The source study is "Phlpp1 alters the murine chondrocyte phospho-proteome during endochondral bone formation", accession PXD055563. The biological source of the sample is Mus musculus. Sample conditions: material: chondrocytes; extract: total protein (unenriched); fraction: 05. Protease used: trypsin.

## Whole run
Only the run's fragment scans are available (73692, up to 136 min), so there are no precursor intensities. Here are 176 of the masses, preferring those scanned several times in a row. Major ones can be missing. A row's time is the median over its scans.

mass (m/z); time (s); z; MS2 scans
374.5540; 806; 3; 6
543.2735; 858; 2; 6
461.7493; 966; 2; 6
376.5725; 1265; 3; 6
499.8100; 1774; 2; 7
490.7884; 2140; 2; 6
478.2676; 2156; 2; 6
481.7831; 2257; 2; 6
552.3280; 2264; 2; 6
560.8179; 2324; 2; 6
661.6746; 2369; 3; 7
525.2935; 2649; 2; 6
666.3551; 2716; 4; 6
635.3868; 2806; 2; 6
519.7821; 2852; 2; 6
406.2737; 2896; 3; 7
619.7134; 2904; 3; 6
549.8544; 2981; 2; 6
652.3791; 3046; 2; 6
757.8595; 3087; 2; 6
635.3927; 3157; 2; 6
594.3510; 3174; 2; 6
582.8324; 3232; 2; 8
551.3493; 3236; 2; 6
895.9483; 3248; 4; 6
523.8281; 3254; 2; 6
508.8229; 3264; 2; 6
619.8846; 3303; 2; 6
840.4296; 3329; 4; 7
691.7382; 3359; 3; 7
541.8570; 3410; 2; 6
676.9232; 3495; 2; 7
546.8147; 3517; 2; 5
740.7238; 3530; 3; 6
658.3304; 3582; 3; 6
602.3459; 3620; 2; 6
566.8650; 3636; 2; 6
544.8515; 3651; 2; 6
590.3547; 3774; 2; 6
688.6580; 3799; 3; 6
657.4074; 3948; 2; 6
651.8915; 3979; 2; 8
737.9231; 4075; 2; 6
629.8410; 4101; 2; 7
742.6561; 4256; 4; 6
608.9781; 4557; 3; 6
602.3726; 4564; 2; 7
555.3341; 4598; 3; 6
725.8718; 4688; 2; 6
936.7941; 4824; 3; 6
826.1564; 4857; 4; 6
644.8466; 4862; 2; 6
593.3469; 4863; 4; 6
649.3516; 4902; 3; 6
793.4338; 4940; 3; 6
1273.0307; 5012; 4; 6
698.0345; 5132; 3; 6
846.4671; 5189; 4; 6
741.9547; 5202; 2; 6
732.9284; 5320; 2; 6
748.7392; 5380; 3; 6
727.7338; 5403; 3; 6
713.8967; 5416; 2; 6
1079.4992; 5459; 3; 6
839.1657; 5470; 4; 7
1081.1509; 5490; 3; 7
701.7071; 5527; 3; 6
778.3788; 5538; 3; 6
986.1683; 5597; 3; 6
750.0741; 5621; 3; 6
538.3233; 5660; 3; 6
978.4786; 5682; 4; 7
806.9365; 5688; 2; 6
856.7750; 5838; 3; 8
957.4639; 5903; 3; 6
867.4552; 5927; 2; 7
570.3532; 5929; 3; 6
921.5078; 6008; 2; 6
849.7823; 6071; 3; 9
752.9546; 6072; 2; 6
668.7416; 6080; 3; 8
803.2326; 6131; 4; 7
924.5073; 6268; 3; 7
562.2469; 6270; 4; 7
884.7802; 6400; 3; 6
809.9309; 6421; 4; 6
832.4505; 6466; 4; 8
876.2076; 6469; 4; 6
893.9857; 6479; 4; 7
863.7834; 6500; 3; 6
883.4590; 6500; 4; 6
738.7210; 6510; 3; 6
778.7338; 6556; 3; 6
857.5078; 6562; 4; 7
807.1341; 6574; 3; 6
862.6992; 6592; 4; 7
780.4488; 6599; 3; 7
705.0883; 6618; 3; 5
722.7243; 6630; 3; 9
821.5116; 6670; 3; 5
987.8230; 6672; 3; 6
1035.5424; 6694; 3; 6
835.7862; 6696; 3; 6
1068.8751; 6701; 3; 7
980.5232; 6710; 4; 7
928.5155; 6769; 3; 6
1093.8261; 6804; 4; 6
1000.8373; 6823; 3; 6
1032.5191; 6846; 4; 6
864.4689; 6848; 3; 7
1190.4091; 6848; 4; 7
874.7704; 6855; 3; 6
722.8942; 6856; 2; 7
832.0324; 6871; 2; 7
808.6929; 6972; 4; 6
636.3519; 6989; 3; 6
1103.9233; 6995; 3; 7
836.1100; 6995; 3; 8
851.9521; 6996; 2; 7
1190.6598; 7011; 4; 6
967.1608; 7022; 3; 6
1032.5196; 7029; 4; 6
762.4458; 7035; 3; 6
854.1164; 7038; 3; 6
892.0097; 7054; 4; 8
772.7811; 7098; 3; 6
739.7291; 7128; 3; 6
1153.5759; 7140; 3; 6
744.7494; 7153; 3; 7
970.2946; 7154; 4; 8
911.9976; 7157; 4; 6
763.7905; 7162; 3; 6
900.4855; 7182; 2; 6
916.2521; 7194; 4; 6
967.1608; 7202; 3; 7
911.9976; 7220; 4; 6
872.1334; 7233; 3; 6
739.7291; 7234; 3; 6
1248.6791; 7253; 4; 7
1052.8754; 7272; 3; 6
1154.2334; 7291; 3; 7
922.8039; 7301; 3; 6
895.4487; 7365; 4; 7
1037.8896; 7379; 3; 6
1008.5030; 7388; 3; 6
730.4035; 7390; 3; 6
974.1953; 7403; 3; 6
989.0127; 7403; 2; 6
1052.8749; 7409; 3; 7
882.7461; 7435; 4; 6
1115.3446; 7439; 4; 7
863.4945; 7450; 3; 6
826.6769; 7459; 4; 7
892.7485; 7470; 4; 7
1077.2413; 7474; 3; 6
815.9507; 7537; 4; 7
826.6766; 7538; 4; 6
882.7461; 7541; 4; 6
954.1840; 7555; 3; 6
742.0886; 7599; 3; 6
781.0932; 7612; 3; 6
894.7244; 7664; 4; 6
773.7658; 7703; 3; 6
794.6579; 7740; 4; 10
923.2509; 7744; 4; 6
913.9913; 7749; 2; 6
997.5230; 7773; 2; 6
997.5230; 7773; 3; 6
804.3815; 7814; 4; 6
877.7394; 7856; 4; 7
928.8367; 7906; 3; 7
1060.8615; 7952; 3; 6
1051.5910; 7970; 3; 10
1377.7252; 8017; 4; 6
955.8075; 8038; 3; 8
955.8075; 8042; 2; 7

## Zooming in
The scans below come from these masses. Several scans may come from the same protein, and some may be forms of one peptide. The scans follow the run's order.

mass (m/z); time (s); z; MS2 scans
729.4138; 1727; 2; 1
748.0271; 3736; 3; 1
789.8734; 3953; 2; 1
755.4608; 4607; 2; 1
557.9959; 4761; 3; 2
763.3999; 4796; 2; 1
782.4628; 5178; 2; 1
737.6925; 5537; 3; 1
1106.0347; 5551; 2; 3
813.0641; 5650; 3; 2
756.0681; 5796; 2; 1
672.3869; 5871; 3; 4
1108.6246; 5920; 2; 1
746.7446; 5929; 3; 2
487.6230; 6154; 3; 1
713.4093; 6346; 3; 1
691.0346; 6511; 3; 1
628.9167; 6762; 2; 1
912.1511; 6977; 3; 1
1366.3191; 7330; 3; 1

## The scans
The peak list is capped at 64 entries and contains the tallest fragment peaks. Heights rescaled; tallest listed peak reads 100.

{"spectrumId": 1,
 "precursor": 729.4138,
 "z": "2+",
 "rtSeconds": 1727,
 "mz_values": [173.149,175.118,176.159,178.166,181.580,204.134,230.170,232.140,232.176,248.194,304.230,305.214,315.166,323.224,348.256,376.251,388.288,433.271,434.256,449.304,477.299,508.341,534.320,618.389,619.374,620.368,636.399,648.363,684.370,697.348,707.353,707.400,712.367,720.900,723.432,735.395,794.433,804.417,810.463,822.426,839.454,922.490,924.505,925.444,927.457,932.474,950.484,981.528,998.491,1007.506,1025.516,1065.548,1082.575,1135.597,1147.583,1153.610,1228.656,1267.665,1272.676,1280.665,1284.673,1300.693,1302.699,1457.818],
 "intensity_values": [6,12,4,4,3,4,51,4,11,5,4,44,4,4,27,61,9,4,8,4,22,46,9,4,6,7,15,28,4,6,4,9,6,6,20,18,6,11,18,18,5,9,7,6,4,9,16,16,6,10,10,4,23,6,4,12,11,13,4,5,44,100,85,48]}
Fragment annotation: 508.341 y2+ +GK[TMTpro], 636.399 y3+ +Q, 723.432 y4+ +S, 810.463 y5+ +S, 924.505 y6+ +N, 981.528 y7+ +G, 1082.575 y8+ +T, 376.251 b1+ +[TMTpro]-A, 477.299 b2+ +T, 534.320 b3+ +G, 648.363 b4+ +N, 735.395 b5+ +S, 822.426 b6+ +S, 950.484 b7+ +Q, 1007.506 b8+ +G, 618.389 y3-H2O+, 619.374 y3-NH3+, 1065.548 y8-NH3+, 804.417 b6-H2O+, 932.474 b7-H2O+, 348.256 a1+, 449.304 a2+, 620.368 a4+, 707.400 a5+, 794.433 a6+, 922.490 a7+, 720.900 p-NH3++, 1457.818 p+, 305.214 cleaved tag
Suggested sequence: [TMTpro]-ATGNSSQGK[TMTpro]
Certainty: 99%

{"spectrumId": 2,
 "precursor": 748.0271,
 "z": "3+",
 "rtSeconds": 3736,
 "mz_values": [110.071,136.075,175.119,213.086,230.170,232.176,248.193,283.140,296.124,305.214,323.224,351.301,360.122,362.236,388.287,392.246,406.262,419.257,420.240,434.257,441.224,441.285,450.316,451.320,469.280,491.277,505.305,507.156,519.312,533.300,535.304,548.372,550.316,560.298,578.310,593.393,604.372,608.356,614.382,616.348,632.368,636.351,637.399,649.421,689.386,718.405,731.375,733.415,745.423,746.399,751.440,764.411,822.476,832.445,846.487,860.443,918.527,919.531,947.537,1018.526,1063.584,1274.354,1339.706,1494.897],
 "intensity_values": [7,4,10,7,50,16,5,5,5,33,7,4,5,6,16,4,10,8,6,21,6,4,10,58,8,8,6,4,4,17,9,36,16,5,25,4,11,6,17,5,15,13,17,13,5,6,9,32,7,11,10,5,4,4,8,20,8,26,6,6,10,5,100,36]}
Fragment annotation: 451.320 y1+ +K[TMTpro], 614.382 y2+ +Y, 745.423 y3+ +M, 419.257 b1+ +[TMTpro]-N, 533.300 b2+ +N, 632.368 b3+ +V, 733.415 b4+ +T, 505.305 a2+, 604.372 a3+, 360.122 PDM[Oxidation] internal, 507.156 PDM[Oxidation]M[Oxidation] internal, 136.075 immonium Y, 305.214 cleaved tag
Suggested sequence: [TMTpro]-NNVTPDM[Oxidation]M[Oxidation]EEMYK[TMTpro]
Certainty: 90%
Likely also present: [TMTpro]-EGSPANWK[TMTpro]/2 at m/z 748.92, with 491.277 b2+, 578.310 b3+, 637.399 y2+, 746.399 b5+, 751.440 y3+, 822.476 y4+, 860.443 b6+, 919.531 y5+, 1063.584 y7+

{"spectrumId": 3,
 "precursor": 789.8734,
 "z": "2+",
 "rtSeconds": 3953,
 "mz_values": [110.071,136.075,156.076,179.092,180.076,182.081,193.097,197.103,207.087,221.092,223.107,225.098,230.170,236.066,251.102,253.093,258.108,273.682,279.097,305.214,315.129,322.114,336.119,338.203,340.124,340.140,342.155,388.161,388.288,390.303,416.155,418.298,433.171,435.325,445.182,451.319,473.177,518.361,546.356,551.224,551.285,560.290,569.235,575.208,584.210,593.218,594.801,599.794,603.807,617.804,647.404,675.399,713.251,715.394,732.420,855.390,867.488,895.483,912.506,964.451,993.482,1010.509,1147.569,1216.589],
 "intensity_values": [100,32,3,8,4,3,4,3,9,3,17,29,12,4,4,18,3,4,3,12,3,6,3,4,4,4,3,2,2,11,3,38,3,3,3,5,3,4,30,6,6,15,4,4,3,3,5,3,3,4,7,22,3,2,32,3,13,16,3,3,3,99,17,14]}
Fragment annotation: 182.081 y1+ +Y, 569.235 y4+ +HSY, 418.298 b1+ +[TMTpro]-L, 546.356 b2+ +Q, 675.399 b3+ +E, 732.420 b4+ +G, 895.483 b5+ +Y, 1010.509 b6+ +D, 1147.569 b7+ +H, 617.804 b8++ +S, 551.224 y4-H2O+, 715.394 b4-NH3+, 993.482 b6-NH3+, 1216.589 b8-H2O+, 390.303 a1+, 518.361 a2+, 647.404 a3+, 867.488 a5+, 193.097 GY-CO internal, 197.103 HS-CO internal, 207.087 HS-H2O internal, 221.092 GY internal, 223.107 SY-CO internal, 225.098 HS internal, 251.102 SY internal, 253.093 DH internal, 258.108 QE internal, 279.097 YD internal, 315.129 QEG internal, 322.114 DHS-H2O internal, 336.119 GYD internal, 340.124 DHS internal, 388.161 HSY internal, 416.155 YDH internal, 473.177 GYDH internal, 110.071 immonium H, 136.075 immonium Y, 305.214 cleaved tag
Suggested sequence: [TMTpro]-LQEGYDHSYY
Certainty: 99%

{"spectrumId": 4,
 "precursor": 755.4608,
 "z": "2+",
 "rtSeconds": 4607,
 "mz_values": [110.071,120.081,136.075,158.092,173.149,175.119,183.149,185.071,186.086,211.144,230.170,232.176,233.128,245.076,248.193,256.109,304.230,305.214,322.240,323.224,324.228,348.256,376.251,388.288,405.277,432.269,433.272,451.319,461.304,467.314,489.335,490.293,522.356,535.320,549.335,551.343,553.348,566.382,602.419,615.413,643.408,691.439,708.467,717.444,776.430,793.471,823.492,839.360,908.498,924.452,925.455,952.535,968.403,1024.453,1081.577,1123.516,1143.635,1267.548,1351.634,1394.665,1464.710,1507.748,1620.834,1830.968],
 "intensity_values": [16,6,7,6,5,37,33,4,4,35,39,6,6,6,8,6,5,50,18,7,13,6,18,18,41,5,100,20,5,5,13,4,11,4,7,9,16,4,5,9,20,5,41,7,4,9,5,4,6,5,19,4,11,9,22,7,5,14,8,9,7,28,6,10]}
Fragment annotation: 451.319 y1+ +K[TMTpro], 522.356 y2+ +A, 793.471 y5+ +GVD, 908.498 y6+ +N[Deamidated], 376.251 b1+ +[TMTpro]-A, 489.335 b2+ +L, 602.419 b3+ +L, 717.444 b4+ +N[Deamidated], 348.256 a1+, 305.214 cleaved tag
Suggested sequence: [TMTpro]-ALLN[Deamidated]GVDAK[TMTpro]
Certainty: 80%
Also possible: something else (prob. 20%)

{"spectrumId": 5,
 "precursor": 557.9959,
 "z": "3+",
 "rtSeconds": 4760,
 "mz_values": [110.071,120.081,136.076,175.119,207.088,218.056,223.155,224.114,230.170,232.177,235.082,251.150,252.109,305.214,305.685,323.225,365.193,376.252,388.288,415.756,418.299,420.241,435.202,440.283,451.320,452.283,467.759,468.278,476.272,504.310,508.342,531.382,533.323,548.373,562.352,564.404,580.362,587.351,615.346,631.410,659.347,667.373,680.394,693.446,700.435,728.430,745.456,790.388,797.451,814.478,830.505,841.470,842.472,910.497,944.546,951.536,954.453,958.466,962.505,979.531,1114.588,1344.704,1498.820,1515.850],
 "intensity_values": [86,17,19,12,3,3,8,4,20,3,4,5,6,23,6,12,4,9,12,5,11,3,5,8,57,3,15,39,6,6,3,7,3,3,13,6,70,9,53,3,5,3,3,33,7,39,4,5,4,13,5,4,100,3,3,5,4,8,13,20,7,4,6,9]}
Fragment annotation: 451.320 y1+ +K[TMTpro], 580.362 y2+ +E, 693.446 y3+ +I, 830.505 y4+ +H, 415.756 y4++, 944.546 y5+ +N, 468.278 b1+ +[TMTpro]-Y, 615.346 b2+ +F, 728.430 b3+ +L, 842.472 b4+ +N, 979.531 b5+ +H, 562.352 y2-H2O+, 962.505 b5-NH3+, 440.283 a1+, 587.351 a2+, 700.435 a3+, 814.478 a4+, 951.536 a5+, 223.155 HI-CO internal, 224.114 NH-CO internal, 251.150 HI internal, 252.109 NH internal, 365.193 LNH internal, 110.071 immonium H, 120.081 immonium F, 136.076 immonium Y, 305.214 cleaved tag
Suggested sequence: [TMTpro]-YFLNHIEK[TMTpro]
Certainty: 99%

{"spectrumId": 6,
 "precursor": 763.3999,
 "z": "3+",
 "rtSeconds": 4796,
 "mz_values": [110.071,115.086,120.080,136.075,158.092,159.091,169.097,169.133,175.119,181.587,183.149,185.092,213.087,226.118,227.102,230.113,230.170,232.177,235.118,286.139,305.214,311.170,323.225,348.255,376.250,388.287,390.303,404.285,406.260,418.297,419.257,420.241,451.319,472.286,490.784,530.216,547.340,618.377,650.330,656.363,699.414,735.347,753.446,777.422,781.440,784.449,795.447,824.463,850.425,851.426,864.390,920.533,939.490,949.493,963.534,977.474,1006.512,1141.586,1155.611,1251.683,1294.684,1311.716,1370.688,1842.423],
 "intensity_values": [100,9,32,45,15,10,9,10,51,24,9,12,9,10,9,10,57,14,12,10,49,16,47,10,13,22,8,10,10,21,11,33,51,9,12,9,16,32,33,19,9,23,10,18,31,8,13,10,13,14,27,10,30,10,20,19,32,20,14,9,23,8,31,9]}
Fragment annotation: 175.119 y1+ +R, 472.286 y4+ +PLS, 490.784 y9++, 1311.716 y12+ +PSF, 656.363 y12++, 777.422 y14++ +EL, 376.250 b1+ +[TMTpro]-A, 735.347 b4+ +DED, 864.390 b5+ +E, 977.474 b6+ +L, 158.092 y1-NH3+, 795.447 y7-NH3+, 963.534 y9-NH3+, 1294.684 y12-NH3+, 348.255 a1+, 120.080 immonium F, 305.214 cleaved tag
Suggested sequence: [TMTpro]-ADEDELPSFPAPSRPLSR
Certainty: 90%

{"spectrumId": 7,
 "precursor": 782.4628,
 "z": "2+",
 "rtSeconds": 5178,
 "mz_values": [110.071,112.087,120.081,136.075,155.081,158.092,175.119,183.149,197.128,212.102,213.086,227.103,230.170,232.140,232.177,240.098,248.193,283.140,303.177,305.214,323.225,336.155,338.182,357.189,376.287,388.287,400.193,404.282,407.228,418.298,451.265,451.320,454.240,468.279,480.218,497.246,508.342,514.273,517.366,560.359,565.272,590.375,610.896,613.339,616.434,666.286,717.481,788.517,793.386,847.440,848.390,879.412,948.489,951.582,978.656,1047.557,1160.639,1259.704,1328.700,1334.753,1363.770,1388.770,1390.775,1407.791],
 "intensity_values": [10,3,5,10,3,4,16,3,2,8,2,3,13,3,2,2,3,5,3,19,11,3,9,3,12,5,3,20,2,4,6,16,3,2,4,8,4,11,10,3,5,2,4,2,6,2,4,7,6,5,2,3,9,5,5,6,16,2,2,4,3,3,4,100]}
Fragment annotation: 175.119 y1+ +R, 232.140 y2+ +G, 303.177 y3+ +A, 514.273 y5+ +PN, 613.339 y6+ +V, 847.440 y8+ +AY, 948.489 y9+ +T, 1047.557 y10+ +V, 1160.639 y11+ +L, 404.282 b1+ +[TMTpro]-V, 517.366 b2+ +L, 616.434 b3+ +V, 717.481 b4+ +T, 788.517 b5+ +A, 951.582 b6+ +Y, 158.092 y1-NH3+, 400.193 y4-NH3+, 497.246 y5-NH3+, 376.287 a1+, 283.140 PNA internal, 336.155 TAY internal, 112.087 immonium R-NH3, 136.075 immonium Y, 305.214 cleaved tag
Suggested sequence: [TMTpro]-VLVTAYVPNAGR
Certainty: 99%

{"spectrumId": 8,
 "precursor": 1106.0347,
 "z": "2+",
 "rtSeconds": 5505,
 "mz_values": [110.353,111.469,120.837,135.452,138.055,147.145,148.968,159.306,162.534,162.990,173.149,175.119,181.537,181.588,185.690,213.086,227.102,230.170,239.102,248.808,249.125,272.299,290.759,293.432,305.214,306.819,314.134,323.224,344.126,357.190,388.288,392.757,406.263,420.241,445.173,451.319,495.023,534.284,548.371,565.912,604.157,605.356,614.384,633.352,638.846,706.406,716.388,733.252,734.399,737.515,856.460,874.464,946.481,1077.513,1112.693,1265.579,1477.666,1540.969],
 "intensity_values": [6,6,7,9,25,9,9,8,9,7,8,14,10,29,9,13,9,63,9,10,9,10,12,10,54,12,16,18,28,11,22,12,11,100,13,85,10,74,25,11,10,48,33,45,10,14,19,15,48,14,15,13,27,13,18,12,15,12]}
Fragment annotation: 451.319 y1+ +K[TMTpro], 614.384 y2+ +Y, 874.464 y4+ +EM, 1265.579 y7+ +MME, 1477.666 y9+ +PD, 420.241 b1+ +[TMTpro]-N[Deamidated], 534.284 b2+ +N, 633.352 b3+ +V, 734.399 b4+ +T, 946.481 b6+ +PD, 1077.513 b7+ +M, 856.460 y4-H2O+, 716.388 b4-H2O+, 605.356 a3+, 706.406 a4+, 213.086 PD internal, 314.134 TPD internal, 344.126 PDM internal, 445.173 TPDM internal, 733.252 PDMMEE internal, 305.214 cleaved tag
Suggested sequence: [TMTpro]-N[Deamidated]NVTPDMMEEMYK[TMTpro]
Certainty: 98%

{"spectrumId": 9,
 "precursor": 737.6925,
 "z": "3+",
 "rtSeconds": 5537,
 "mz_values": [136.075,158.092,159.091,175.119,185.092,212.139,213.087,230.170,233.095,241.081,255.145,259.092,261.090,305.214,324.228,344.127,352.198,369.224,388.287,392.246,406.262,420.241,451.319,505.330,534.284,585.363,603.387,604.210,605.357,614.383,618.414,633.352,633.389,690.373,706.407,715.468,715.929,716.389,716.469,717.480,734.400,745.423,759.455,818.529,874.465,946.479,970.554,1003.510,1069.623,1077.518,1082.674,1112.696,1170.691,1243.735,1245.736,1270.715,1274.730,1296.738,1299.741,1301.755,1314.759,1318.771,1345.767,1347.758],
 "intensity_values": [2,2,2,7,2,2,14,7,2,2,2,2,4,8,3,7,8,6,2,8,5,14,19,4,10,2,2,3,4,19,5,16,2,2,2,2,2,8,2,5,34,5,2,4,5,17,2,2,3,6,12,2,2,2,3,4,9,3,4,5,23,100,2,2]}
Same neutral mass as scan 8, at another charge. Shared peaks include that scan's b2+, b3+, b4+, b6+, b7+, y1+, y2+ and y4+.
Fragment annotation: 451.319 y1+ +K[TMTpro], 614.383 y2+ +Y, 745.423 y3+ +M, 874.465 y4+ +E, 1003.510 y5+ +E, 420.241 b1+ +[TMTpro]-N[Deamidated], 534.284 b2+ +N, 633.352 b3+ +V, 734.400 b4+ +T, 946.479 b6+ +PD, 1077.518 b7+ +M, 716.389 b4-H2O+, 392.246 a1+, 605.357 a3+, 706.407 a4+, 344.127 PDM internal, 604.210 PDMME internal, 136.075 immonium Y, 305.214 cleaved tag
Suggested sequence: [TMTpro]-N[Deamidated]NVTPDMMEEMYK[TMTpro]
Certainty: 98%

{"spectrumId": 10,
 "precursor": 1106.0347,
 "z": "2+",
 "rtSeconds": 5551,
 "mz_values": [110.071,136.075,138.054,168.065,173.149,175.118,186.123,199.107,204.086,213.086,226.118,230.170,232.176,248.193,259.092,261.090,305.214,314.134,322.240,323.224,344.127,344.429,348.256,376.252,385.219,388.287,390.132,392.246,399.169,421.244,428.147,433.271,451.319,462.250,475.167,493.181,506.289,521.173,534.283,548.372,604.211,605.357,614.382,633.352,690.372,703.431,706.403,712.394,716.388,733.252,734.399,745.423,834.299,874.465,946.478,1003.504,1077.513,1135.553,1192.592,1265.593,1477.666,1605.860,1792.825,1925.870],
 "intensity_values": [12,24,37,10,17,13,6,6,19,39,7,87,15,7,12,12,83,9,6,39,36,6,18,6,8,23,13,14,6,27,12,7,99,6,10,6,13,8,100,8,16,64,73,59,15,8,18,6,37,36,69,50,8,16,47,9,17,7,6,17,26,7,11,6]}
The same precursor as scan 8. A modification may sit on another residue here, which would move the fragments between the two sites. Recurring here: scan 8's b4+, b6+, b7+, y1+, y2+, y4+, y7+ and y9+.
Fragment annotation: 451.319 y1+ +K[TMTpro], 614.382 y2+ +Y, 745.423 y3+ +M, 874.465 y4+ +E, 1003.504 y5+ +E, 1265.593 y7+ +MM, 1477.666 y9+ +PD, 1792.825 y12+ +N[Deamidated]VT, 534.283 b2+ +[TMTpro]-NN[Deamidated], 633.352 b3+ +V, 734.399 b4+ +T, 946.478 b6+ +PD, 1077.513 b7+ +M, 716.388 b4-H2O+, 506.289 a2+, 605.357 a3+, 706.403 a4+, 199.107 TP internal, 213.086 PD internal, 259.092 EE internal, 261.090 ME internal, 314.134 TPD internal, 344.127 PDM internal, 390.132 MEE internal, 475.167 PDMM internal, 521.173 MMEE internal, 604.211 PDMME internal, 733.252 PDMMEE internal, 136.075 immonium Y, 305.214 cleaved tag
Suggested sequence: [TMTpro]-NN[Deamidated]VTPDMMEEMYK[TMTpro]
Certainty: 75%
Also possible: [TMTpro]-N[Deamidated]NVTPDMMEEMYK[TMTpro] (prob. 20%)

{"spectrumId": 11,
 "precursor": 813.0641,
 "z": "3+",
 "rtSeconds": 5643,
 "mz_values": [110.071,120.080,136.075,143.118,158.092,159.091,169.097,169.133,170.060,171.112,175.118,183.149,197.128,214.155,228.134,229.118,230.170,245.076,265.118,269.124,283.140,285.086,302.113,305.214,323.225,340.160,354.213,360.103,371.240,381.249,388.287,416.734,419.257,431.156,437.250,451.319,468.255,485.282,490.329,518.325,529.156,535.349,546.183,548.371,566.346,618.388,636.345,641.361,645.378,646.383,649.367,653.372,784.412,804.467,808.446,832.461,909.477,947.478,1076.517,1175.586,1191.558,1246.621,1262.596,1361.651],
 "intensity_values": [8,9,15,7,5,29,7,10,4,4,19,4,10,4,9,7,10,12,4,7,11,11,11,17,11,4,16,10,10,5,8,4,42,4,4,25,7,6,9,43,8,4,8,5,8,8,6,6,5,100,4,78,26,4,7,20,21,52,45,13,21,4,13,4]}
Fragment annotation: 175.118 y1+ +R, 371.240 y3+ +PV, 485.282 y4+ +N, 653.372 y6+ +PA, 784.412 y7+ +M, 1175.586 y10+ +VEY, 1246.621 y11+ +A, 419.257 b1+ +[TMTpro]-N, 518.325 b2+ +V, 646.383 b3+ +Q, 832.461 b4+ +W, 1191.558 b7+ +DED, 1262.596 b8+ +A, 1361.651 b9+ +V, 158.092 y1-NH3+, 354.213 y3-NH3+, 468.255 y4-NH3+, 636.345 y6-NH3+, 490.329 a2+, 618.388 a3+, 804.467 a4+, 143.118 AV-CO internal, 169.097 PA internal, 169.133 PV-CO internal, 171.112 AV internal, 197.128 PV internal, 228.134 VQ internal, 229.118 VE internal, 245.076 DE internal, 283.140 PAN internal, 302.113 WD internal, 360.103 DED internal, 431.156 WDE internal, 546.183 WDED internal, 136.075 immonium Y, 159.091 immonium W, 305.214 cleaved tag
Suggested sequence: [TMTpro]-NVQWDEDAVEYMPANPVR
Certainty: 99%

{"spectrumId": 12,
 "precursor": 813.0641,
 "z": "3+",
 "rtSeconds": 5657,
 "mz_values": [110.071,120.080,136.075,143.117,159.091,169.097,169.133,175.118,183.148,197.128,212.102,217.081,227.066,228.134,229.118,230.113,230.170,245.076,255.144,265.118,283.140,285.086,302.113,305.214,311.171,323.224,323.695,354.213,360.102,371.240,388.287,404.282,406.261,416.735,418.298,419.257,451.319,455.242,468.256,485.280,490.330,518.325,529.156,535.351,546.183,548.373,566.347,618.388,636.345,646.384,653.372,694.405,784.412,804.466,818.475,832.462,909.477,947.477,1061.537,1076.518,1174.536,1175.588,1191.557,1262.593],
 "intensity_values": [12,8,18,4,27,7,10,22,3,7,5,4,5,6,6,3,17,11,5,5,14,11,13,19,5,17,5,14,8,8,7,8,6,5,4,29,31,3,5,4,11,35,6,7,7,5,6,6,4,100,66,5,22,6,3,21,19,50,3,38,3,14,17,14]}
The same precursor as scan 11 and at about the same time. Shared peaks include scan 11's b7+, b8+, y1+, y3+, y4+, y6+, y7+ and y10+.
Fragment annotation: 175.118 y1+ +R, 371.240 y3+ +PV, 485.280 y4+ +N, 653.372 y6+ +PA, 784.412 y7+ +M, 1175.588 y10+ +VEY, 419.257 b1+ +[TMTpro]-N, 518.325 b2+ +V, 646.384 b3+ +Q, 832.462 b4+ +W, 1191.557 b7+ +DED, 1262.593 b8+ +A, 354.213 y3-NH3+, 468.256 y4-NH3+, 636.345 y6-NH3+, 1174.536 b7-NH3+, 490.330 a2+, 618.388 a3+, 804.466 a4+, 169.097 PA internal, 169.133 PV-CO internal, 197.128 PV internal, 212.102 NP internal, 217.081 DE-CO internal, 227.066 DE-H2O internal, 228.134 VQ internal, 229.118 VE internal, 245.076 DE internal, 283.140 PAN internal, 302.113 WD internal, 311.171 NPV internal, 360.102 DED internal, 546.183 WDED internal, 136.075 immonium Y, 159.091 immonium W, 305.214 cleaved tag
Suggested sequence: [TMTpro]-NVQWDEDAVEYMPANPVR
Certainty: 99%

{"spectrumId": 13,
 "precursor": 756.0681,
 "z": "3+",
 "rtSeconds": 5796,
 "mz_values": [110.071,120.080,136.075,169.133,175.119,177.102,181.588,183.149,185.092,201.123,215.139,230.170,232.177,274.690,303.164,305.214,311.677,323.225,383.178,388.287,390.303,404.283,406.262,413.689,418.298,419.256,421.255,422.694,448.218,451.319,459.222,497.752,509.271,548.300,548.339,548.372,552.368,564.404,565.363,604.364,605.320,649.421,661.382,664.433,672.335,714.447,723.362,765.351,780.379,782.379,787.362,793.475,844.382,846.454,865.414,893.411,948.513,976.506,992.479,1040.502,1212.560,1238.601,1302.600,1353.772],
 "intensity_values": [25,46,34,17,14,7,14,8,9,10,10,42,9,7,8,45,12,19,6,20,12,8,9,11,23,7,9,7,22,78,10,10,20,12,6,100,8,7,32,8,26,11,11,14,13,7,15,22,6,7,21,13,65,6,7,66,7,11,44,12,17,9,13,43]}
Fragment annotation: 451.319 y1+ +K[TMTpro], 548.372 y2+ +P, 274.690 y2++, 649.421 y3+ +T, 509.271 b2+ +[TMTpro]-GM[Oxidation], 672.335 b3+ +Y, 787.362 b4+ +D, 844.382 b5+ +G, 1040.502 b7+ +PV, 1302.600 b9+ +FD, 723.362 b4-CH4SO+, 780.379 b5-CH4SO+, 976.506 b7-CH4SO+, 1238.601 b9-CH4SO+, 459.222 PVFD internal, 120.080 immonium F, 136.075 immonium Y, 305.214 cleaved tag
Suggested sequence: [TMTpro]-GM[Oxidation]YDGPVFDLTTTPK[TMTpro]
Certainty: 98%
Likely also present: [TMTpro]-NEGC[Carbamidomethyl]QVYGFLEVNK[TMTpro]/3 at m/z 755.73, with 548.300 b2+, 565.363 y2+, 605.320 b3+, 664.433 y3+, 765.351 b4+, 793.475 y4+, 893.411 b5+, 992.479 b6+, 1212.560 b8+

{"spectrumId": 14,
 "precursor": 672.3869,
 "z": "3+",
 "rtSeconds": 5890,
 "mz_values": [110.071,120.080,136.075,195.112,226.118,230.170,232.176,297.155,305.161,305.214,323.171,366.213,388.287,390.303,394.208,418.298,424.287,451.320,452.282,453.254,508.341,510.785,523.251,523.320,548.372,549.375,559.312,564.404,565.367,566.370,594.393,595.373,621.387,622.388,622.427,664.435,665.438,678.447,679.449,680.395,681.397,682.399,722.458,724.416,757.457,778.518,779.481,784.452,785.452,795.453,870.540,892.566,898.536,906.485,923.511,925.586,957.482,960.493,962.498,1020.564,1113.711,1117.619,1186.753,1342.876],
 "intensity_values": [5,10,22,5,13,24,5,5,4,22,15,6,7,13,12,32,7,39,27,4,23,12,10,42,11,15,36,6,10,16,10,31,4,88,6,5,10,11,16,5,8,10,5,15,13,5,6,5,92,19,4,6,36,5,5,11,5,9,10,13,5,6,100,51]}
Fragment annotation: 451.320 y1+ +K[TMTpro], 508.341 y2+ +G, 595.373 y3+ +S, 724.416 y4+ +E, 795.453 y5+ +A, 923.511 y6+ +Q, 1020.564 y7+ +P, 510.785 y7++, 1117.619 y8+ +P, 559.312 y8++, 452.282 b1+ +[TMTpro]-F, 523.320 b2+ +A, 622.388 b3+ +V, 785.452 b4+ +Y, 898.536 b5+ +L, 906.485 y6-NH3+, 453.254 y6-H2O++, 424.287 a1+, 594.393 a3+, 757.457 a4+, 870.540 a5+, 195.112 PP internal, 226.118 PQ internal, 297.155 PQA internal, 323.171 PPQ internal, 394.208 PPQA internal, 523.251 PPQAE internal, 120.080 immonium F, 136.075 immonium Y, 305.214 cleaved tag
Suggested sequence: [TMTpro]-FAVYLPPQAESGK[TMTpro]
Certainty: 99%

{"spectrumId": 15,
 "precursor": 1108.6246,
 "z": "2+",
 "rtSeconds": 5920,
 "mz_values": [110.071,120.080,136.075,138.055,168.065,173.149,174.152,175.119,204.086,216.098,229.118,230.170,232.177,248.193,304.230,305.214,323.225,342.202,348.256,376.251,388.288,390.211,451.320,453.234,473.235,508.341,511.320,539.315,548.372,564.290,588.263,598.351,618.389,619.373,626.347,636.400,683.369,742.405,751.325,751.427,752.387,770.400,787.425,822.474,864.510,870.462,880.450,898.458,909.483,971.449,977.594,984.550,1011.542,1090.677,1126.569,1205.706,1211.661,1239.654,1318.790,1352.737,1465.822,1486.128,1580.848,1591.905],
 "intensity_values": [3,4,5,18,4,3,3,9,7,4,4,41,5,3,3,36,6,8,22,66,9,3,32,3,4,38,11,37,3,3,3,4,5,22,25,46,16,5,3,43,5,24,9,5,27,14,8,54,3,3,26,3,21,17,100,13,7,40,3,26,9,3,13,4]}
Fragment annotation: 451.320 y1+ +K[TMTpro], 508.341 y2+ +G, 636.400 y3+ +Q, 751.427 y4+ +D, 864.510 y5+ +I, 977.594 y6+ +L, 1090.677 y7+ +I, 1205.706 y8+ +D, 1318.790 y9+ +I, 376.251 b1+ +[TMTpro]-A, 539.315 b2+ +Y, 626.347 b3+ +S, 683.369 b4+ +G, 770.400 b5+ +S, 898.458 b6+ +Q, 1011.542 b7+ +I, 1126.569 b8+ +D, 1239.654 b9+ +I, 1352.737 b10+ +L, 1465.822 b11+ +I, 1580.848 b12+ +D, 618.389 y3-H2O+, 619.373 y3-NH3+, 752.387 b5-H2O+, 880.450 b6-H2O+, 348.256 a1+, 511.320 a2+, 598.351 a3+, 742.405 a5+, 870.462 a6+, 1211.661 a9+, 216.098 SQ internal, 229.118 ID internal, 342.202 IDI internal, 136.075 immonium Y, 305.214 cleaved tag
Suggested sequence: [TMTpro]-AYSGSQIDILIDQGK[TMTpro]
Certainty: 99%

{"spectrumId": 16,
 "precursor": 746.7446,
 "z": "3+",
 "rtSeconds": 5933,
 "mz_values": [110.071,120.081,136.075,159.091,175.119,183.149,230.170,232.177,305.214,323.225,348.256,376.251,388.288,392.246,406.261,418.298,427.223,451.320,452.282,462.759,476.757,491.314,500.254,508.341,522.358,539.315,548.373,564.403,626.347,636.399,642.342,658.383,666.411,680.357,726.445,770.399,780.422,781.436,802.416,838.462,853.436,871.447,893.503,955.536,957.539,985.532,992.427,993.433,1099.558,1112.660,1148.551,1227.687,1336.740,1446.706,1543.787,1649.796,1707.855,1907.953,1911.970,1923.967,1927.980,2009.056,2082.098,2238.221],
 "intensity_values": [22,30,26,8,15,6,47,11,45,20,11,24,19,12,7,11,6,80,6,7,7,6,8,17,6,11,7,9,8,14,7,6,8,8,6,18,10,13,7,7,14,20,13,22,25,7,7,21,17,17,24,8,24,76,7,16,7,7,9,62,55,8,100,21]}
Compared with scan 15, this peptide measures about 21.98 Da heavier. Recurring here: scan 15's b1+, b2+, b3+, b5+, y1+, y2+ and y3+. Moved by the same mass: scan 15's y7+ to 1112.660, y8+ to 1227.687.
Fragment annotation: 451.320 y1+ +K[TMTpro], 508.341 y2+ +G, 636.399 y3+ +Q, 1112.660 y7+, 1227.687 y8+ +D, 376.251 b1+ +[TMTpro]-A, 539.315 b2+ +Y, 626.347 b3+ +S, 770.399 b5+ +GS, 491.314 y2-NH3+, 348.256 a1+, 2238.221 p+, 136.075 immonium Y, 305.214 cleaved tag
Suggested sequence: [TMTpro]-AYSGSQIDILIDQGK[TMTpro] with a sodium ion in place of a proton (+21.982 Da); the site is not settled
Certainty: 90%

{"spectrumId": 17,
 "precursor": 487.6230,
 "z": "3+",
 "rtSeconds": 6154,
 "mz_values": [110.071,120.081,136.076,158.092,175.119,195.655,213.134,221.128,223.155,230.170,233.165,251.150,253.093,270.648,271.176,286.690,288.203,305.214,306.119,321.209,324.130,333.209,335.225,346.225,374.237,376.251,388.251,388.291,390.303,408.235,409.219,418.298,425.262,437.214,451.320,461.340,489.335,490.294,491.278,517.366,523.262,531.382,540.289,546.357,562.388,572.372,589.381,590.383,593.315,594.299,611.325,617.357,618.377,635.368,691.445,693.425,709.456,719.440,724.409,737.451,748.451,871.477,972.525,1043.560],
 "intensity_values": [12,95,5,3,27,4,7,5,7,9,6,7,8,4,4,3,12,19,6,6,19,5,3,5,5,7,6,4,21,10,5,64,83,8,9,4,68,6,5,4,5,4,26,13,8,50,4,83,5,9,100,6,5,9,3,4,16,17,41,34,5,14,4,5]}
Fragment annotation: 175.119 y1+ +R, 288.203 y2+ +I, 425.262 y3+ +H, 213.134 y3++, 540.289 y4+ +D, 270.648 y4++, 611.325 y5+ +A, 724.409 y6+ +I, 871.477 y7+ +F, 972.525 y8+ +T, 1043.560 y9+ +A, 418.298 b1+ +[TMTpro]-I, 489.335 b2+ +A, 590.383 b3+ +T, 737.451 b4+ +F, 158.092 y1-NH3+, 271.176 y2-NH3+, 408.235 y3-NH3+, 523.262 y4-NH3+, 593.315 y5-H2O+, 594.299 y5-NH3+, 572.372 b3-H2O+, 719.440 b4-H2O+, 390.303 a1+, 461.340 a2+, 562.388 a3+, 709.456 a4+, 223.155 HI-CO internal, 251.150 HI internal, 253.093 DH internal, 324.130 ADH internal, 437.214 IADH internal, 110.071 immonium H, 120.081 immonium F, 305.214 cleaved tag
Suggested sequence: [TMTpro]-IATFIADHIR
Certainty: 99%

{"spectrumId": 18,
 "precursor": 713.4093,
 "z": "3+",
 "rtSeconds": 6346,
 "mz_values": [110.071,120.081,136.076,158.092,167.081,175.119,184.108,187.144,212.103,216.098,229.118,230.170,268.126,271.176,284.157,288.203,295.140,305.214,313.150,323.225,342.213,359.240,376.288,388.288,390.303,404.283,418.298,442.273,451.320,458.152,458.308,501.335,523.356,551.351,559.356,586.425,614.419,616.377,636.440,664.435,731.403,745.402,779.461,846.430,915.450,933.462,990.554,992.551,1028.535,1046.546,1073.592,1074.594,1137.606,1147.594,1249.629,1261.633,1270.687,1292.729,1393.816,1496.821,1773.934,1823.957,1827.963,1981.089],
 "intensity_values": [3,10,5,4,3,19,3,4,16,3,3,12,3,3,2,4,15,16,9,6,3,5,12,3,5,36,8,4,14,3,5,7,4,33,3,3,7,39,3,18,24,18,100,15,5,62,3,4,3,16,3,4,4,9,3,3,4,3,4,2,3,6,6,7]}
Fragment annotation: 175.119 y1+ +R, 745.402 y5+, 1292.729 y7+ +K[TMTpro]D, 404.283 b1+ +[TMTpro]-V, 1393.816 b7+, 158.092 y1-NH3+, 376.288 a1+, 120.081 immonium F, 136.076 immonium Y, 305.214 cleaved tag
Suggested sequence: [TMTpro]-VVLDDK[TMTpro]DYFLFR
Certainty: 85%
Also possible: [TMTpro]-VVLDDK[TMTpro]DYFFLR (prob. 5%)
Likely also present: [TMTpro]-VFLDPNTLSDDGTVALR/3 at m/z 713.05, with 288.203 y2+, 359.240 y3+, 458.308 y4+, 551.351 b2+, 559.356 y5+, 616.377 y6+, 664.435 b3+, 731.403 y7+, 779.461 b4+, 846.430 y8+, 933.462 y9+, 990.554 b6+, 1046.546 y10+, 1147.594 y11+, 1261.633 y12+

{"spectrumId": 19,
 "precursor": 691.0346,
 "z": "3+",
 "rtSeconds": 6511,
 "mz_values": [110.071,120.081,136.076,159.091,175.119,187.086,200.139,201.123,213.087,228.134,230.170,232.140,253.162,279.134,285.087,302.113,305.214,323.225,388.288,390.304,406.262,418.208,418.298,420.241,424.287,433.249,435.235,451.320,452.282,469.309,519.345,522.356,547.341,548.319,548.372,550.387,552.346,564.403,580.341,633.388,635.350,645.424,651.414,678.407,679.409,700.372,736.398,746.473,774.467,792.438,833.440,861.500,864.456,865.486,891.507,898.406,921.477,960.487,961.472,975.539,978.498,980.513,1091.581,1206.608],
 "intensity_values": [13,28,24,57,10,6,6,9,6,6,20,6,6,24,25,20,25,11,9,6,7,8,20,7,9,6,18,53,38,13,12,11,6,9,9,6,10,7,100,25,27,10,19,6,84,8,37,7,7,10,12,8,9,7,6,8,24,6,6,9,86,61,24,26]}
Fragment annotation: -
Suggested sequence: unknown

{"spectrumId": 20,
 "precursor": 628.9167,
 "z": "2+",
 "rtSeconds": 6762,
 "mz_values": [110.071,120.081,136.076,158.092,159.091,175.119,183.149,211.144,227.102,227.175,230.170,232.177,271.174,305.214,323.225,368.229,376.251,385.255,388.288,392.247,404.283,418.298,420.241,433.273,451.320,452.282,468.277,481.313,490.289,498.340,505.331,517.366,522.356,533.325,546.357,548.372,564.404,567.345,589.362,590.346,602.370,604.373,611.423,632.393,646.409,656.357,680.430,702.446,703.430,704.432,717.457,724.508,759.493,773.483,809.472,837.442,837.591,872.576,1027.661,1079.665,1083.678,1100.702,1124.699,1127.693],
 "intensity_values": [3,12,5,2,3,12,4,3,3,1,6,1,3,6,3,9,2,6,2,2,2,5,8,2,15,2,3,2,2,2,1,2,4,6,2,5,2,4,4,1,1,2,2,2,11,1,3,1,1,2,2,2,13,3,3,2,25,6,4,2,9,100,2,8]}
Fragment annotation: 175.119 y1+ +R, 385.255 y3+ +PL, 498.340 y4+ +L, 611.423 y5+ +L, 724.508 y6+ +L, 837.591 y7+ +I, 420.241 b1+ +[TMTpro]-D, 533.325 b2+ +I, 646.409 b3+ +L, 759.493 b4+ +L, 872.576 b5+ +L, 158.092 y1-NH3+, 271.174 y2-NH3+, 368.229 y3-NH3+, 481.313 y4-NH3+, 392.247 a1+, 505.331 a2+, 305.214 cleaved tag
Suggested sequence: [TMTpro]-DILLLPLR
Certainty: 99%

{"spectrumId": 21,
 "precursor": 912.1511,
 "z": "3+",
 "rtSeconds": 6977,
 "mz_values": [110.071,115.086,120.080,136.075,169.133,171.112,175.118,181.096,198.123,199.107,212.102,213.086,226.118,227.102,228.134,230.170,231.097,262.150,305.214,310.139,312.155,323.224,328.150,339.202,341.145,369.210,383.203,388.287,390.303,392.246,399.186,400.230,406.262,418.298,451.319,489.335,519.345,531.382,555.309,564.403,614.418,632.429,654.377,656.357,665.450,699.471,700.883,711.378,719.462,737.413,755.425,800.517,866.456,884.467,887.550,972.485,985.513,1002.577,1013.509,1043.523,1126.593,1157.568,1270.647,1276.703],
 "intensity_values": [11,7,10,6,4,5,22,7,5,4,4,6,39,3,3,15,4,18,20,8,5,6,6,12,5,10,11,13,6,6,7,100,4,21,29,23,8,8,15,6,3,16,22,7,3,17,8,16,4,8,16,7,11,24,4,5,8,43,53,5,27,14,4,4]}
Fragment annotation: 175.118 y1+ +R, 400.230 y3+ +PQ, 711.378 y6+ +PVD, 972.485 y8+ +NF, 1043.523 y9+ +A, 1157.568 y10+ +N, 1270.647 y11+ +I, 392.246 b1+ +[TMTpro]-S, 555.309 b2+ +Y, 654.377 b3+ +V, 755.425 b4+ +T, 884.467 b5+ +E, 1013.509 b6+ +E, 1126.593 b7+ +L, 383.203 y3-NH3+, 737.413 b4-H2O+, 866.456 b5-H2O+, 985.513 a6+, 198.123 PQ-CO internal, 213.086 DP internal, 226.118 PQ internal, 228.134 IN internal, 231.097 TE internal, 312.155 PVD internal, 339.202 LPQ internal, 341.145 DPQ internal, 120.080 immonium F, 136.075 immonium Y, 305.214 cleaved tag
Suggested sequence: [TMTpro]-SYVTEELPQLINANFPVDPQR
Certainty: 99%

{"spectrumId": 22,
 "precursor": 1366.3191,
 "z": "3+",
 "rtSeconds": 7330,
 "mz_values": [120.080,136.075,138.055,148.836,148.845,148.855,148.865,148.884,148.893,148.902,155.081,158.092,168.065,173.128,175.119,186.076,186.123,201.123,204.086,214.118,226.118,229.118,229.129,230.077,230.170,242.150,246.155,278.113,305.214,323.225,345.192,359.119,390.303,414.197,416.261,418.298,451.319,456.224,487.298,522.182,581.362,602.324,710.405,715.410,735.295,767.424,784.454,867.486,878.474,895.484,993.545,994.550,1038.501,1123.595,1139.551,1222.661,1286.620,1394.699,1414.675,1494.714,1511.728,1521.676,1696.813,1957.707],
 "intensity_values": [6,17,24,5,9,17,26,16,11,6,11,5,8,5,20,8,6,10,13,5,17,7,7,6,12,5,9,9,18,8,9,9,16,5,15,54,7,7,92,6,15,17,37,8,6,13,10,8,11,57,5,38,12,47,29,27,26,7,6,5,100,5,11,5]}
Fragment annotation: 175.119 y1+ +R, 246.155 y2+ +A, 416.261 y4+ +GL, 487.298 y5+ +A, 602.324 y6+ +D, 715.410 y7+ +L, 878.474 y8+ +Y, 1038.501 y9+ +C[Carbamidomethyl], 1139.551 y10+ +T, 1286.620 y11+ +F, 1414.675 y13+ +GA, 1511.728 y14+ +P, 1696.813 y16+ +GQ, 418.298 b1+ +[TMTpro]-I, 581.362 b2+ +Y, 710.405 b3+ +E, 767.424 b4+ +G, 895.484 b5+ +Q, 994.550 b6+ +V, 1123.595 b7+ +E, 1222.661 b8+ +V, 1394.699 b10+ +N[Deamidated]G, 158.092 y1-NH3+, 229.129 y2-NH3+, 1494.714 y14-NH3+, 390.303 a1+, 867.486 a5+, 155.081 PG internal, 173.128 SI-CO internal, 186.123 NV-CO internal, 201.123 SI internal, 214.118 NV internal, 226.118 QP internal, 229.118 VE internal, 230.077 N[Deamidated]GG internal, 242.150 AGL internal, 278.113 YN internal, 359.119 N[Deamidated]GGE internal, 414.197 EGQV internal, 120.080 immonium F, 136.075 immonium Y, 305.214 cleaved tag
Suggested sequence: [TMTpro]-IYEGQVEVN[Deamidated]GGEYNVESIDGQPGAFTC[Carbamidomethyl]YLDAGLAR
Certainty: 85%
Also possible: [TMTpro]-IYEGQVEVNGGEYN[Deamidated]VESIDGQPGAFTC[Carbamidomethyl]YLDAGLAR (prob. 5%)

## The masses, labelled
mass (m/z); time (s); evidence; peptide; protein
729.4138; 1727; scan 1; [TMTpro]-ATGNSSQGK[TMTpro]; Xylt1
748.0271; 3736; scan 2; [TMTpro]-NNVTPDM[Oxidation]M[Oxidation]EEMYK[TMTpro]; Rpl5
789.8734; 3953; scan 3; [TMTpro]-LQEGYDHSYY; Esd
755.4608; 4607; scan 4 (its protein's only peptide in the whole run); [TMTpro]-ALLN[Deamidated]GVDAK[TMTpro] (uncertain); Usp36, if the peptide is right (rests on one peptide)
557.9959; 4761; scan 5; [TMTpro]-YFLNHIEK[TMTpro]; Wwtr1
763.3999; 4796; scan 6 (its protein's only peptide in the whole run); [TMTpro]-ADEDELPSFPAPSRPLSR; Cox10 (rests on one peptide)
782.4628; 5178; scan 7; [TMTpro]-VLVTAYVPNAGR; Apex1
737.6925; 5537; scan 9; [TMTpro]-N[Deamidated]NVTPDMMEEMYK[TMTpro]; Rpl5
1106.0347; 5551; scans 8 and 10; [TMTpro]-N[Deamidated]NVTPDMMEEMYK[TMTpro]; Rpl5
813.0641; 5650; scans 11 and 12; [TMTpro]-NVQWDEDAVEYMPANPVR; Xylt1
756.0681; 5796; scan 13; [TMTpro]-GM[Oxidation]YDGPVFDLTTTPK[TMTpro]; Dpysl3
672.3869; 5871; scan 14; [TMTpro]-FAVYLPPQAESGK[TMTpro]; Esd
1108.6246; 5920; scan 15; [TMTpro]-AYSGSQIDILIDQGK[TMTpro]; Esd
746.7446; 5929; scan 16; [TMTpro]-AYSGSQIDILIDQGK[TMTpro] with a sodium ion in place of a proton (+21.982 Da) (unlocalised); Esd
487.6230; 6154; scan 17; [TMTpro]-IATFIADHIR; Esd
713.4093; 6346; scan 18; [TMTpro]-VVLDDK[TMTpro]DYFLFR; Hspe1
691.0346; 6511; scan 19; unknown; -
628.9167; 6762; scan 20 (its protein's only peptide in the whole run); [TMTpro]-DILLLPLR; Rin1 (rests on one peptide)
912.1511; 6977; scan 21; [TMTpro]-SYVTEELPQLINANFPVDPQR; Esd
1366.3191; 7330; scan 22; [TMTpro]-IYEGQVEVN[Deamidated]GGEYNVESIDGQPGAFTC[Carbamidomethyl]YLDAGLAR; Rpl5

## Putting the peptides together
- Scans 1, 11 and 12: 2 peptides of Xylosyltransferase 1 (Xylt1, Q811B1). These scans cover residues 216-224 and 304-321 of its 953 residues.
- Scans 2, 8, 9, 10 and 22: 2 peptides of Large ribosomal subunit protein uL18 (Rpl5, P47962). These scans cover residues 118-152 and 229-241 of its 297 residues.
- Scans 3, 14, 15, 16, 17 and 21: 5 peptides of S-formylglutathione hydrolase (Esd, Q9R0P3). These scans cover residues 32-44, 122-142, 210-224, 254-263 and 265-274 of its 282 residues.